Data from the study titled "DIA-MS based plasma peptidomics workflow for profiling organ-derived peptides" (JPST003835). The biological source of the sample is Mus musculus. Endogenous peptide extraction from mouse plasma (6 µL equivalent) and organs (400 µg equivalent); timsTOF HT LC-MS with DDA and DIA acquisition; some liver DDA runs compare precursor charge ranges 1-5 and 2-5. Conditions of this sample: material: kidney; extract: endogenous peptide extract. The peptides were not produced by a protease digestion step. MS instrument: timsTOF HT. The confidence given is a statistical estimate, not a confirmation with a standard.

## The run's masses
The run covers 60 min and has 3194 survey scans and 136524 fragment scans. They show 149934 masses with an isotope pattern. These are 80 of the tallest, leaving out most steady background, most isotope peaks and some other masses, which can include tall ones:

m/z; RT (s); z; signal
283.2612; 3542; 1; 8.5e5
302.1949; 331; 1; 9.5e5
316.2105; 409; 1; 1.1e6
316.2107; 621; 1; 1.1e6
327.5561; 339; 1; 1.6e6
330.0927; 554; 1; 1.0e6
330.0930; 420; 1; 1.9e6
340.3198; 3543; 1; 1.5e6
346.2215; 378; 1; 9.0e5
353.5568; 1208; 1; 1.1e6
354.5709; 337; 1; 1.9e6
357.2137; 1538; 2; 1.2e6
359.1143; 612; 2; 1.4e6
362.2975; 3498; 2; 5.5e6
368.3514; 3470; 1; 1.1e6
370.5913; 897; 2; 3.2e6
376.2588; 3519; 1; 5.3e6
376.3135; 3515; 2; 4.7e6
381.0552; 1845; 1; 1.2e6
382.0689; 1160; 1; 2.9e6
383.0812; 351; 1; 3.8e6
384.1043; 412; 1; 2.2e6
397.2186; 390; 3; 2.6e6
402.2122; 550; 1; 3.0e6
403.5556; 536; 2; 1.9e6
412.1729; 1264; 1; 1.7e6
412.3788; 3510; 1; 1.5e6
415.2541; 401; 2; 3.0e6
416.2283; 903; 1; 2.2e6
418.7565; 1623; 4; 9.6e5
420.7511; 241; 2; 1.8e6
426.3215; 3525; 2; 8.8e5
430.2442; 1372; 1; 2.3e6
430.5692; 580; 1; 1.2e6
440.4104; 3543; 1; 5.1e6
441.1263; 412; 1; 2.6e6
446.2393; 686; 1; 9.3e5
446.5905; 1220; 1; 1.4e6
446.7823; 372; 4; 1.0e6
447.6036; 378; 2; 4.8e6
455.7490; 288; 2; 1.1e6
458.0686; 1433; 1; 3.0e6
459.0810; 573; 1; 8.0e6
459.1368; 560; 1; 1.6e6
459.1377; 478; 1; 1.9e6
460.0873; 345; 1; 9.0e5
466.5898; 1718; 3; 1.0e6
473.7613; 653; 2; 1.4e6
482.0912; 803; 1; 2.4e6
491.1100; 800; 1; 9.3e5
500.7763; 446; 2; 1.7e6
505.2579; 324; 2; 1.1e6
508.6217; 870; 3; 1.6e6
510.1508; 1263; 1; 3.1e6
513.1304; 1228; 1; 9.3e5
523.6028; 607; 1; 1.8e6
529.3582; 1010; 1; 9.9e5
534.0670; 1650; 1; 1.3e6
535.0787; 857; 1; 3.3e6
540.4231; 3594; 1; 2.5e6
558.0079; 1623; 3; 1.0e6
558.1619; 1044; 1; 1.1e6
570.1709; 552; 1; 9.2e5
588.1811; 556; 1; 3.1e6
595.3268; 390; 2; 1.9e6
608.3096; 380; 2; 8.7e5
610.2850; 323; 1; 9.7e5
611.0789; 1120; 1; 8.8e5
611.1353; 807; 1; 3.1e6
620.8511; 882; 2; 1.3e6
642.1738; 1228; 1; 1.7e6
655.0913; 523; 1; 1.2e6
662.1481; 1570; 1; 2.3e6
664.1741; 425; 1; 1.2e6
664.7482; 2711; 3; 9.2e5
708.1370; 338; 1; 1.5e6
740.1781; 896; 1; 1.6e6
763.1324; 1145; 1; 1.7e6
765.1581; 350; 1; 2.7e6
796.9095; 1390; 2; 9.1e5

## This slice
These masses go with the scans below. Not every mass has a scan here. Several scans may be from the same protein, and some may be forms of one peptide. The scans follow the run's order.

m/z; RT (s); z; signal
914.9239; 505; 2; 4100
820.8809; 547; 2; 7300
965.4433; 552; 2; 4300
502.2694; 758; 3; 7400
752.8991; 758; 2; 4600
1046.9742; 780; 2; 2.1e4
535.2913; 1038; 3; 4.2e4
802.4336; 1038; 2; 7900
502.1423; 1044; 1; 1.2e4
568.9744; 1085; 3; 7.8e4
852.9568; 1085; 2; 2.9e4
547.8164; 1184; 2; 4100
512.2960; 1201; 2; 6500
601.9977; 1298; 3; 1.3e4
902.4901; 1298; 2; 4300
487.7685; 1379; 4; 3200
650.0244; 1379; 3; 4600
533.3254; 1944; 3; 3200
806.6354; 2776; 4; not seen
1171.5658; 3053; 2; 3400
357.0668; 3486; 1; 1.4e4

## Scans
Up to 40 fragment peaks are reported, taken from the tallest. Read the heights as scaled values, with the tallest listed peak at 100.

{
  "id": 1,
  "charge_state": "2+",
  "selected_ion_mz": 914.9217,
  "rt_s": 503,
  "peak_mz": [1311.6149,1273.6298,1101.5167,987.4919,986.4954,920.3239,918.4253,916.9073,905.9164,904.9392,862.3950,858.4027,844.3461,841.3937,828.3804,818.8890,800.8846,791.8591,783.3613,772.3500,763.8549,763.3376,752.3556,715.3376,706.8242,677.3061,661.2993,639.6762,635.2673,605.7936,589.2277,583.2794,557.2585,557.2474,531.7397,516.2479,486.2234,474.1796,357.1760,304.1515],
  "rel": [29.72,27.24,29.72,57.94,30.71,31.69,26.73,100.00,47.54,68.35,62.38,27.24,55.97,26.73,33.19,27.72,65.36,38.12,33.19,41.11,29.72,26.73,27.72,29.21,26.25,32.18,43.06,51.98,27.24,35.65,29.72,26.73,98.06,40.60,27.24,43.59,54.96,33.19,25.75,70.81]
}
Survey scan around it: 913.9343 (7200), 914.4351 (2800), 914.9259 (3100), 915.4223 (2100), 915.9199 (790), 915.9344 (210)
Ion assignments:
ion	m/z
y3	304.15
y10	986.50
y11	1101.52
y17^2+	800.88
y18^2+	858.40
b3	357.18
b4	486.22
b5	557.26
b14^2+	677.31
b16^2+	763.34
b18^2+	862.40
y8-NH3	841.39
prec-H2O^2+	905.92
Assignment: (+42.01)-ADKEAGGGDAGPRETAPTS
Confidence: secure, 99%
Protein: Heat shock 70 kDa protein 12A (Hspa12a, Q8K0U4)

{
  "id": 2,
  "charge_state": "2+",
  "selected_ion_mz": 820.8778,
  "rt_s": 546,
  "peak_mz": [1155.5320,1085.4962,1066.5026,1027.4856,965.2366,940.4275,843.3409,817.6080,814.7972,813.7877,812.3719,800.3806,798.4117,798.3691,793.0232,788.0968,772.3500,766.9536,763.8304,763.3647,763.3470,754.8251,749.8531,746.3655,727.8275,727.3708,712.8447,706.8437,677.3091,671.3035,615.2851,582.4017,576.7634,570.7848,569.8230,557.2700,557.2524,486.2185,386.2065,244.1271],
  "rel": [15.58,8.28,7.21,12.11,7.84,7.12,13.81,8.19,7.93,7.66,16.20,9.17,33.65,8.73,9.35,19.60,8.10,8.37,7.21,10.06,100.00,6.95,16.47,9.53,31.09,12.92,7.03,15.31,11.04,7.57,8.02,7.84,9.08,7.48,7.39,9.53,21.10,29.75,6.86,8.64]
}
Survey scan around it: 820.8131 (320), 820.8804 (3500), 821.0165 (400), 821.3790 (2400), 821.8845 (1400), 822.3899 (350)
Against scan 1, this peptide measures about 188.09 Da lighter. Shared peaks include that scan's b4, b5, b14^2+ and b16^2+. Shifted by that mass, divided by the ion's charge: that scan's y10 to 798.41 (y8 here), y17^2+ to 706.84 (y15^2+ here).
Ion assignments:
ion	m/z
y7	727.37
y8	798.41
y11	1027.49
y13	1155.53
y15^2+	706.84
b4	486.22
b5	557.25
b7	671.30
b9	843.34
b14^2+	677.31
b15^2+	727.83
b16^2+	763.35
y12-H2O	1066.50
b16-NH3^2+	754.83
prec-NH3^2+	812.37
int DK	244.13
Assignment: (+42.01)-ADKEAGGGDAGPRETAP
Confidence: secure, 99%
Protein: Heat shock 70 kDa protein 12A (Hspa12a, Q8K0U4)

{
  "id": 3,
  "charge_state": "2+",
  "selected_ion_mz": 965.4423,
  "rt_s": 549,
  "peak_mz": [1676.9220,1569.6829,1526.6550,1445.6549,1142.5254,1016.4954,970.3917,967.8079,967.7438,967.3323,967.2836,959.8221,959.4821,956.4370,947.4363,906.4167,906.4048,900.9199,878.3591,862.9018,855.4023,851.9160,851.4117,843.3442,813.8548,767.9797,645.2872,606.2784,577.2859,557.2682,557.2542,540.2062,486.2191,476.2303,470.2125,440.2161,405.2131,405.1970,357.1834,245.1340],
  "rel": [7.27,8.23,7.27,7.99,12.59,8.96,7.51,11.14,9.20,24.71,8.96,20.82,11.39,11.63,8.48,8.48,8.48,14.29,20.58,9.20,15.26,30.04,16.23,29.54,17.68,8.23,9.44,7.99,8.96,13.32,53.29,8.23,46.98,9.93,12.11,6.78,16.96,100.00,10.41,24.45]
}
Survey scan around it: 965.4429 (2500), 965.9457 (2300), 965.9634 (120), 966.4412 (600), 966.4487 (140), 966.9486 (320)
Compared with scan 1, this peptide measures about 101.04 Da heavier. The peaks in common include scan 1's b3, b4 and b5. Moved by the same mass, divided by the ion's charge: scan 1's y3 to 405.20 (y4 here), y17^2+ to 851.41 (y18^2+ here).
Ion assignments:
ion	m/z
y4	405.20
y5	476.23
y6	577.29
y9	959.48
y10	1016.50
y18^2+	851.41
b3	357.18
b4	486.22
b5	557.25
b9	843.34
prec-H2O^2+	956.44
y18^2+ M+1	851.92
Assignment: (+42.01)-ADKEAGGGDAGPRETAPTST
Confidence: secure, 99%
Protein: Heat shock 70 kDa protein 12A (Hspa12a, Q8K0U4)

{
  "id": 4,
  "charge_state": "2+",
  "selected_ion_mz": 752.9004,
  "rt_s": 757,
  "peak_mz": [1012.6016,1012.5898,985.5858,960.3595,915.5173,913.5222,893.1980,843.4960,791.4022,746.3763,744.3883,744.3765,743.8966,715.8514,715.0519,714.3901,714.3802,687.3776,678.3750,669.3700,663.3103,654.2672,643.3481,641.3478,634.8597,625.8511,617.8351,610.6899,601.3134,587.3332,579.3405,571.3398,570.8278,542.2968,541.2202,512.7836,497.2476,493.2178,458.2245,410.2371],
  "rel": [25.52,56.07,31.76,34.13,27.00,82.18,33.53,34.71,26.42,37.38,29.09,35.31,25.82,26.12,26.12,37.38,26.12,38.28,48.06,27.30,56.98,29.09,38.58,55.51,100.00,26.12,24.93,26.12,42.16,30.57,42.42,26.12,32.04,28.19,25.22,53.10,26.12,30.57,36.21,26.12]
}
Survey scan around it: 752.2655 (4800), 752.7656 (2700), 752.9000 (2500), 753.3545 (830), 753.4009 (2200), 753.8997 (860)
Ion assignments:
ion	m/z
y6	663.31
y7	791.40
b6	714.39
b8	913.52
b9	1012.59
b10^2+	570.83
b11^2+	634.86
b12^2+	678.38
b11-H2O^2+	625.85
b12-H2O^2+	669.37
prec-H2O^2+	743.90
prec-NH3^2+	744.39
Assignment: TRQSLQKAVQQSM
Confidence: secure, 98%
Protein: Tax1-binding protein 3 (Tax1bp3, Q9DBG9)

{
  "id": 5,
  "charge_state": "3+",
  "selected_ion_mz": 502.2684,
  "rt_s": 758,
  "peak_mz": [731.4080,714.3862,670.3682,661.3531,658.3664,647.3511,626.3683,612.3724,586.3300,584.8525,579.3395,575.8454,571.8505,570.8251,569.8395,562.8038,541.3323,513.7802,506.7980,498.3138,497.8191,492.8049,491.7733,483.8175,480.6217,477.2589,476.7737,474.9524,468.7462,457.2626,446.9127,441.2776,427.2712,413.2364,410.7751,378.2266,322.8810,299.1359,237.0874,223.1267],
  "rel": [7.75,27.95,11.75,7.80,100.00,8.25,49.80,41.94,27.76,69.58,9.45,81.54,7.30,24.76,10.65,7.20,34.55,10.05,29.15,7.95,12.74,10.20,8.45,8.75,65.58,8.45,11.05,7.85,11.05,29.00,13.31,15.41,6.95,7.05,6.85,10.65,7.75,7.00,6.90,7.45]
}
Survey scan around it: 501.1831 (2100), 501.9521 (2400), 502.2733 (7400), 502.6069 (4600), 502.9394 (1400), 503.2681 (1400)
Ion assignments:
ion	m/z
y2	237.09
b5	586.33
b6	714.39
b8^2+	457.26
b9^2+	506.80
b10^2+	570.83
b7-NH3^2+	413.24
Assignment: TRQSLQKAVQQSM
Confidence: secure, 99%
Protein: Tax1-binding protein 3 (Tax1bp3, Q9DBG9)

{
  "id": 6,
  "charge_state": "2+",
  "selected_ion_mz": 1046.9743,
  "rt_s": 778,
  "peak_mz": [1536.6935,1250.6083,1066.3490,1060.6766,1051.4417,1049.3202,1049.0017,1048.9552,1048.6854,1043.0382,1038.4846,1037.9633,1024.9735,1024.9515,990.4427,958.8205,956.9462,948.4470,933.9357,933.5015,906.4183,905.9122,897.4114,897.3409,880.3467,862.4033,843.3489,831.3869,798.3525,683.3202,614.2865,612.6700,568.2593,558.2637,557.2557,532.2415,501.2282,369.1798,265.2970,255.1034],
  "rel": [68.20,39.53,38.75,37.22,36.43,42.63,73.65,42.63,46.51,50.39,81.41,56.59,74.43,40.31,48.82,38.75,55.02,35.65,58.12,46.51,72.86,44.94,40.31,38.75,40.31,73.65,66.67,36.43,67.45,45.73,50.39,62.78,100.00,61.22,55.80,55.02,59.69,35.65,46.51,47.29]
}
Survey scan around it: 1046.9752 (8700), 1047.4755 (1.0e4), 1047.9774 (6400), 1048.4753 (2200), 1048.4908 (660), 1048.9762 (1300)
Compared with scan 3, this peptide measures about 163.06 Da heavier. The peaks in common include that scan's b5 and b9. Moved by the same mass: scan 3's y4 to 568.26 (y5 here).
Ion assignments:
ion	m/z
y5	568.26
y12	1250.61
y13^2+	683.32
y16	1536.69
y20^2+	990.44
b5	557.26
b6	614.29
b9	843.35
b18^2+	862.40
b19^2+	905.91
b10-NH3	897.34
b12-NH3	1051.44
b19-NH3^2+	897.41
prec-H2O^2+	1037.96
b19^2+ M+1	906.42
Assignment: (+42.01)-ADKEAGGGDAGPRETAPTSTY
Confidence: probable, 90%
Protein: Heat shock 70 kDa protein 12A (Hspa12a, Q8K0U4)

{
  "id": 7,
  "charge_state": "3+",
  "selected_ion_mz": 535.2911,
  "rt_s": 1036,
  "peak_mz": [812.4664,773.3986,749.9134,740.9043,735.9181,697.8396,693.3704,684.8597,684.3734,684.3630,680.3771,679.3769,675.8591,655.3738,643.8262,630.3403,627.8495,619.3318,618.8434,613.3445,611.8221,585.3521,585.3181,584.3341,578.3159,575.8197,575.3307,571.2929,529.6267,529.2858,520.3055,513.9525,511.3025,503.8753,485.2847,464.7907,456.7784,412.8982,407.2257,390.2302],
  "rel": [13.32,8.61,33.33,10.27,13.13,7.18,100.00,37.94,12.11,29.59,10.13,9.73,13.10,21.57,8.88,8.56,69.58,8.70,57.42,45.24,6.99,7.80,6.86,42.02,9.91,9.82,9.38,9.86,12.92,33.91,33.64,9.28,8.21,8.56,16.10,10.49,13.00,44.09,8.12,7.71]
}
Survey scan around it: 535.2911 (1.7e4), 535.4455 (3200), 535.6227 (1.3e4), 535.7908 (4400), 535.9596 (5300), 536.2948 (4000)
Ion assignments:
ion	m/z
b4	485.28
b5	613.34
b9^2+	520.31
b10^2+	584.33
b11^2+	627.85
b12^2+	693.37
b13^2+	749.91
b9-H2O^2+	511.30
b10-H2O^2+	575.33
b10-NH3^2+	575.82
b11-H2O^2+	618.84
b11-NH3^2+	619.33
b12-H2O^2+	684.36
b12-NH3^2+	684.86
b13-H2O^2+	740.90
a5	585.35
prec-H2O^3+	529.29
Assignment: RQSLQKAVQQSMLS
Confidence: secure, 99%
Protein: Tax1-binding protein 3 (Tax1bp3, Q9DBG9)

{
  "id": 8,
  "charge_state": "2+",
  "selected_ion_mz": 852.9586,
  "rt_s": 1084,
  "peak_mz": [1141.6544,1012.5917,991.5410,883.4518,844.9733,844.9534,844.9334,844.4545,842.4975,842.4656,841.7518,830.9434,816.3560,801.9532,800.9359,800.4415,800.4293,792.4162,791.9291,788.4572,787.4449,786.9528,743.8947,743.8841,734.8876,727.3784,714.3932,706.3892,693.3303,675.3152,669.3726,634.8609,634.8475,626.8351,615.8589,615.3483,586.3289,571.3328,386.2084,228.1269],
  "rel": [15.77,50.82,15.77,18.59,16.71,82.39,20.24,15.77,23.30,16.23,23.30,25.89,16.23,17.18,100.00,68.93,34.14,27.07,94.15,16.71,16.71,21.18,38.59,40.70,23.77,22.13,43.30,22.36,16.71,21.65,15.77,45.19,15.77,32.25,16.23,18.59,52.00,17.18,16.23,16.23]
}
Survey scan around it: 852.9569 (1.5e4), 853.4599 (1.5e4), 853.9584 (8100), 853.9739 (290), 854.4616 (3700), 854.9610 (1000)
Relative to scan 7, the neutral mass is about 101.05 Da heavier. Moved by the same mass, divided by the ion's charge: scan 7's b4 to 586.33 (b5 here), b5 to 714.39 (b6 here), b10^2+ to 634.86 (b11^2+ here), b12^2+ to 743.89 (b13^2+ here), b13^2+ to 800.44 (b14^2+ here).
Ion assignments:
ion	m/z
y6	693.33
y9	991.54
b3	386.21
b5	586.33
b6	714.39
b7	842.50
b9	1012.59
b11^2+	634.86
b13^2+	743.89
b14^2+	800.44
y6-H2O	675.32
b12-H2O^2+	669.37
b13-H2O^2+	734.89
b14-NH3^2+	791.93
prec-NH3^2+	844.45
b14^2+ M+1	800.94
Assignment: TRQSLQKAVQQSMLS
Confidence: secure, 99%
Protein: Tax1-binding protein 3 (Tax1bp3, Q9DBG9)

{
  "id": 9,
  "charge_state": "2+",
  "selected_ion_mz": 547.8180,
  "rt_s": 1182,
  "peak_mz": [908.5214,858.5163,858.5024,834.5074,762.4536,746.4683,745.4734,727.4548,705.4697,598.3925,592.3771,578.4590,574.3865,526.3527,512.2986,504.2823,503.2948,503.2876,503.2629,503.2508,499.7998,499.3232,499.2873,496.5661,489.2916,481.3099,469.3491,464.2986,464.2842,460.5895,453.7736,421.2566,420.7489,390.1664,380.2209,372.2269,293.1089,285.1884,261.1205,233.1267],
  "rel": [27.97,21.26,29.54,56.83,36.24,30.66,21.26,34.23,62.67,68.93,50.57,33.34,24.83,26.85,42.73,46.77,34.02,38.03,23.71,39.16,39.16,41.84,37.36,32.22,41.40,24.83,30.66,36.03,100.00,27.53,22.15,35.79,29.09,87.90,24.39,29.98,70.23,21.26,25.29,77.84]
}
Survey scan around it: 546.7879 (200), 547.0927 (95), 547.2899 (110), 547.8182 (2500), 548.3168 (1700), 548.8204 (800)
Ion assignments:
ion	m/z
y4	464.28
y5	592.38
y6	705.47
y7	834.51
y8^2+	499.29
b2	261.12
b3	390.17
b4	503.25
b6^2+	380.22
b7	858.50
b8^2+	503.29
b7-H2O^2+	420.75
a2	233.13
int IKKV	469.35
int EIKK	499.32
Assignment: PYEIKKVFA
Confidence: secure, 99%
Protein: WD repeat-containing protein 1 (Wdr1, O88342)

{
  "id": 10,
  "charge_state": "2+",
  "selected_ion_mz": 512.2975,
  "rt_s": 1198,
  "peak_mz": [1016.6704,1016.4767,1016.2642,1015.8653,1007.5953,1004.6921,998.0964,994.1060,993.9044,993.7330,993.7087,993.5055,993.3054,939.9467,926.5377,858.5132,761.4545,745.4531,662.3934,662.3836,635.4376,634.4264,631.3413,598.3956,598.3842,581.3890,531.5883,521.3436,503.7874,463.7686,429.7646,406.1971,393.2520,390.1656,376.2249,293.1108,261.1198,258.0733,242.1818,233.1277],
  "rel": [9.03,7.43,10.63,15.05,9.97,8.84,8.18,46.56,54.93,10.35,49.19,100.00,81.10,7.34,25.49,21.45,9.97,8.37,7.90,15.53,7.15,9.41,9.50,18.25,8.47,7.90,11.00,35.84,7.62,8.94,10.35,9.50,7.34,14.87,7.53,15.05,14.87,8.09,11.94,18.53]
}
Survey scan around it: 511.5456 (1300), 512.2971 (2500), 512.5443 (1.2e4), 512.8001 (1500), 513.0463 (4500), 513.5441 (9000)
Against scan 9, this peptide measures about 71.04 Da lighter. Recurring here: scan 9's b2, b3 and b7. Moved by the same mass, divided by the ion's charge: scan 9's y4 to 393.25 (y3 here), y5 to 521.34 (y4 here), y6 to 634.43 (y5 here), y8^2+ to 463.77 (y7^2+ here).
Ion assignments:
ion	m/z
y3	393.25
y4	521.34
y5	634.43
y7	926.54
y7^2+	463.77
b2	261.12
b3	390.17
b5	631.34
b7	858.51
b7^2+	429.76
y3-NH3	376.22
y6-H2O	745.45
a2	233.13
prec-NH3^2+	503.79
int YEI	406.20
Assignment: PYEIKKVF
Confidence: secure, 99%
Protein: WD repeat-containing protein 1 (Wdr1, O88342)

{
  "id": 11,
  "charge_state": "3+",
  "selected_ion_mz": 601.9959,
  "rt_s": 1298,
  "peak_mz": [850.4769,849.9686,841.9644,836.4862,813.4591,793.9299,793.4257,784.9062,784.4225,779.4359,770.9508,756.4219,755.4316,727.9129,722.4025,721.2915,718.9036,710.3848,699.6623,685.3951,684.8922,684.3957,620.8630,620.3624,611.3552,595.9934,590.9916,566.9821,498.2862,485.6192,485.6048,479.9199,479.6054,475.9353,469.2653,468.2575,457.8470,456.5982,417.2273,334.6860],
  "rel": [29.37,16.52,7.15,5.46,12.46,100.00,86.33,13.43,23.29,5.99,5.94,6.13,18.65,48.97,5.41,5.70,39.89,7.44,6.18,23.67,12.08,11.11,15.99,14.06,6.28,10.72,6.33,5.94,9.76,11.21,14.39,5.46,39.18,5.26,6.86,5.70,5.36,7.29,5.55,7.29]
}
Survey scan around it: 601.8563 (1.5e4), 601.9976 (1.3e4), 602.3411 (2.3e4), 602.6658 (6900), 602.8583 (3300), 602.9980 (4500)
Relative to scan 8, this peptide measures about 99.06 Da heavier. Moved by the same mass, divided by the ion's charge: scan 8's b5 to 685.40 (b6 here), b6 to 813.46 (b7 here), b11^2+ to 684.40 (b12^2+ here), b13^2+ to 793.43 (b14^2+ here), b14^2+ to 849.97 (b15^2+ here).
Ion assignments:
ion	m/z
b6	685.40
b7	813.46
b11^2+	620.36
b12^2+	684.40
b13^2+	727.91
b14^2+	793.43
b15^2+	849.97
y14-NH3^2+	793.93
b4-NH3	468.26
b6-NH3^2+	334.69
b9-NH3^2+	498.29
b11-H2O^2+	611.36
b13-H2O^2+	718.90
b14-H2O^2+	784.42
b14-NH3^2+	784.91
prec-H2O^3+	595.99
b11^2+ M+1	620.86
b12^2+ M+1	684.89
b15^2+ M+1	850.48
Assignment: VTRQSLQKAVQQSMLS
Confidence: probable, 90%
Protein: Tax1-binding protein 3 (Tax1bp3, Q9DBG9)

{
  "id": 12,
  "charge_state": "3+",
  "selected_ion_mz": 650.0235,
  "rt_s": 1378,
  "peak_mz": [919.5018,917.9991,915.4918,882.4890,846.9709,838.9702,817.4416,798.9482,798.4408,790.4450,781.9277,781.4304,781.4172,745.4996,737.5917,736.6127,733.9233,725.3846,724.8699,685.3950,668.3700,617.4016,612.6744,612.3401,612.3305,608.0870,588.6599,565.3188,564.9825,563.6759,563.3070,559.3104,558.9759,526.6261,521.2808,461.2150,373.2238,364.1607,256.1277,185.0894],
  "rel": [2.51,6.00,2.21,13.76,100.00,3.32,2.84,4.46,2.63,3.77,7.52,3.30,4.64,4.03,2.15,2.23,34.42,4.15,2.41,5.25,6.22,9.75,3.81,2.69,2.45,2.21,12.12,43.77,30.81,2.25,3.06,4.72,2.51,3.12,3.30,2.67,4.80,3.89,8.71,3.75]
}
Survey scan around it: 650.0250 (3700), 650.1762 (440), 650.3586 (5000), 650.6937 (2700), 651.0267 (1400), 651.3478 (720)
Ion assignments:
ion	m/z
y5	617.40
y6	745.50
y11^2+	685.40
y12^2+	733.92
y13^2+	798.44
y14^2+	846.97
y14^3+	564.98
y15^2+	882.49
y15^3+	588.66
y16^2+	918.00
y16^3+	612.34
b2	185.09
b3	256.13
int EPH	364.16
int KPF	373.22
int PEPH	461.22
y14^3+ M+1	565.32
y16^3+ M+1	612.67
y13^2+ M+1	798.95
Assignment: (+42.01)-AAAPEPHETEKKPFKLL
Confidence: secure, 99%
Protein: Cytochrome c oxidase assembly protein COX20, mitochondrial (Cox20, Q9D7J4)

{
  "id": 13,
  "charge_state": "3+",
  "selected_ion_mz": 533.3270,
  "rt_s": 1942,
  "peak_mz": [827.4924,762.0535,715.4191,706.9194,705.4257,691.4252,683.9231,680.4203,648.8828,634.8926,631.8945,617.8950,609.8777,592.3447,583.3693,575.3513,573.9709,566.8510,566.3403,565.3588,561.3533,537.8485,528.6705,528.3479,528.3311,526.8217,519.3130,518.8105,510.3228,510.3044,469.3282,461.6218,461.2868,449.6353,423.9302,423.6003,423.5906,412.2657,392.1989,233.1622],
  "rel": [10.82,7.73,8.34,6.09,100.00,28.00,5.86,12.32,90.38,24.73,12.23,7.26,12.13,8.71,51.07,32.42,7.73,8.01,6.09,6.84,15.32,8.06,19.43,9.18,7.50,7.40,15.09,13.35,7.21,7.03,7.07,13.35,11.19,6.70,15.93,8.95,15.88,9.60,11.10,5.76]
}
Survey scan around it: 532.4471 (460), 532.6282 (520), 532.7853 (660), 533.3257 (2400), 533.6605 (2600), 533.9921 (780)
Ion assignments:
ion	m/z
b4	469.33
b5	583.37
b6	680.42
b9^2+	518.81
b10^2+	575.35
b11^2+	648.88
b12^2+	705.43
b5-H2O	565.36
b5-NH3	566.34
b9-NH3^2+	510.30
int MLF	392.20
b9^2+ M+1	519.31
Assignment: AIRKNPPKMLFLLG
Confidence: secure, 99%
Protein: NADH-ubiquinone oxidoreductase 75 kDa subunit, mitochondrial (Ndufs1, Q91VD9)

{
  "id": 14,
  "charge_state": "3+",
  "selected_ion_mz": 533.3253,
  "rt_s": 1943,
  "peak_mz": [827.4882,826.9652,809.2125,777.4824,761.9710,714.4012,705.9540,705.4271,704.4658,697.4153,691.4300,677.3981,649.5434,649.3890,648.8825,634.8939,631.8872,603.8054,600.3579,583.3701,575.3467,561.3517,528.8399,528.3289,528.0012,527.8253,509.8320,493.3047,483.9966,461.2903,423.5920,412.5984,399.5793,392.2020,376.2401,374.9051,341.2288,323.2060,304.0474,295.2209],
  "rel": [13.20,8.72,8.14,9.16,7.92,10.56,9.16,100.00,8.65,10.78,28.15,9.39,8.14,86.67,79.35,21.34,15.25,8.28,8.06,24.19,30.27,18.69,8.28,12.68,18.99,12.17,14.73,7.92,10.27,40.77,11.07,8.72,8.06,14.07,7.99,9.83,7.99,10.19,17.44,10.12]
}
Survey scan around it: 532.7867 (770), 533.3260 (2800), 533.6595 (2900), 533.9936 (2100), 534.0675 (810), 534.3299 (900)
Same precursor as scan 13 and at about the same time. Recurring here: that scan's b5, b10^2+, b11^2+ and b12^2+.
Ion assignments:
ion	m/z
b3	341.23
b5	583.37
b7	777.48
b10^2+	575.35
b11^2+	648.88
b12^2+	705.43
b13^2+	761.97
int PPK	323.21
int MLF	392.20
int PPKMLF	714.40
b11^2+ M+1	649.39
Assignment: AIRKNPPKMLFLLG
Confidence: secure, 99%
Protein: NADH-ubiquinone oxidoreductase 75 kDa subunit, mitochondrial (Ndufs1, Q91VD9)

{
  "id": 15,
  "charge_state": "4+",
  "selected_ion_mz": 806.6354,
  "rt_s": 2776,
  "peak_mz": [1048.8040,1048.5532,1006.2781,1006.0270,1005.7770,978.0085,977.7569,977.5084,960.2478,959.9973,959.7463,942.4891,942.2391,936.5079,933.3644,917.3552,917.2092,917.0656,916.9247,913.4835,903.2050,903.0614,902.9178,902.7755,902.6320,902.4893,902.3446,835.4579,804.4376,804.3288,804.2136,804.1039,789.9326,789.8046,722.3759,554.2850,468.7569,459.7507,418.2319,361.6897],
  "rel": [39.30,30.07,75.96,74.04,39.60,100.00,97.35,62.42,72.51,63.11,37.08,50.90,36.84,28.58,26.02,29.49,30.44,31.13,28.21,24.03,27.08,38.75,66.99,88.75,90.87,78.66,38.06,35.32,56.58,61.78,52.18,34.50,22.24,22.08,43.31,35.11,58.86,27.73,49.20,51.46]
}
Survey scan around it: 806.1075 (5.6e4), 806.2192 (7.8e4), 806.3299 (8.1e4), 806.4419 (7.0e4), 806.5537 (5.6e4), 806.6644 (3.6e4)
Ion assignments: nothing assigned
Assignment: unassigned

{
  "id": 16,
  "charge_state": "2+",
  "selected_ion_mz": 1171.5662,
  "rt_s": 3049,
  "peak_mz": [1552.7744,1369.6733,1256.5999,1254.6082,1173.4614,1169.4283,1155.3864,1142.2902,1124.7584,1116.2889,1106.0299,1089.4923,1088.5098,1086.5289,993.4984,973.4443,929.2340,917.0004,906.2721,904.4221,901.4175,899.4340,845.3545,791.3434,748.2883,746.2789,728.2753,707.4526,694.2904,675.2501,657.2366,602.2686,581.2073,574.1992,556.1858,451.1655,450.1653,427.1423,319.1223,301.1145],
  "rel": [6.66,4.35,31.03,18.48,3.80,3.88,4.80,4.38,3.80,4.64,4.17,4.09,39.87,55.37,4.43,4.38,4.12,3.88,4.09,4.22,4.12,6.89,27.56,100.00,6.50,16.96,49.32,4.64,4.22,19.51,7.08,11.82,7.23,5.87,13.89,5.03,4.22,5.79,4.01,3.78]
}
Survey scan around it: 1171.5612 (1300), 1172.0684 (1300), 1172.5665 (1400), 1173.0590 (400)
Ion assignments:
ion	m/z
y3	319.12
y4	450.17
y5	581.21
y6	694.29
y7	791.34
y8	904.42
y10	1088.51
y12	1256.60
y13	1369.67
b5	574.20
b6	675.25
b7	746.28
b8	845.35
b9	973.44
b10	1086.53
b12	1254.61
y3-H2O	301.11
y21-H2O^2+	1106.03
b4-H2O	427.14
b5-H2O	556.19
b6-H2O	657.24
b7-H2O	728.28
int PLMME	602.27
Assignment: (+42.01)-ADESETAVKLPAPSLPLMMEGN
Confidence: secure, 99%
Protein: Glycylpeptide N-tetradecanoyltransferase 1 (Nmt1, O70310)

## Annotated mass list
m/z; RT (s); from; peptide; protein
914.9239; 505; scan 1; (+42.01)-ADKEAGGGDAGPRETAPTS; Hspa12a
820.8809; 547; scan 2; (+42.01)-ADKEAGGGDAGPRETAP; Hspa12a
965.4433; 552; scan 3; (+42.01)-ADKEAGGGDAGPRETAPTST; Hspa12a
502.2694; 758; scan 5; TRQSLQKAVQQSM; Tax1bp3
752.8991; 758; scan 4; TRQSLQKAVQQSM; Tax1bp3
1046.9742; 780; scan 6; (+42.01)-ADKEAGGGDAGPRETAPTSTY; Hspa12a
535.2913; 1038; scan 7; RQSLQKAVQQSMLS; Tax1bp3
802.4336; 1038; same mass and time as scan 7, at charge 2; RQSLQKAVQQSMLS; Tax1bp3
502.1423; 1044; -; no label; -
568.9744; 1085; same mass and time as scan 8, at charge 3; TRQSLQKAVQQSMLS; Tax1bp3
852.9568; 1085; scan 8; TRQSLQKAVQQSMLS; Tax1bp3
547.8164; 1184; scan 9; PYEIKKVFA; Wdr1
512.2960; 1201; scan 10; PYEIKKVF; Wdr1
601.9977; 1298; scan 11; VTRQSLQKAVQQSMLS; Tax1bp3
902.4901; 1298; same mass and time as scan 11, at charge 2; VTRQSLQKAVQQSMLS; Tax1bp3
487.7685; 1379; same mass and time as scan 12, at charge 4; (+42.01)-AAAPEPHETEKKPFKLL; Cox20
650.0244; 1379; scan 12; (+42.01)-AAAPEPHETEKKPFKLL; Cox20
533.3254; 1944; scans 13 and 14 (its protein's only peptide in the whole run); AIRKNPPKMLFLLG; Ndufs1 (rests on one peptide)
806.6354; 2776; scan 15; no label; -
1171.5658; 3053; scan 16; (+42.01)-ADESETAVKLPAPSLPLMMEGN; Nmt1
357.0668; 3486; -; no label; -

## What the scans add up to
- Scans 1, 2, 3 and 6: 4 peptides of Heat shock 70 kDa protein 12A (Hspa12a, Q8K0U4). These scans cover residues 2-22 of its 675 residues.
- Scans 4, 5, 7, 8 and 11: 4 peptides of Tax1-binding protein 3 (Tax1bp3, Q9DBG9). These scans cover residues 109-124 of its 124 residues.
- Scans 9 and 10: 2 peptides of WD repeat-containing protein 1 (Wdr1, O88342). These scans cover residues 2-10 of its 606 residues.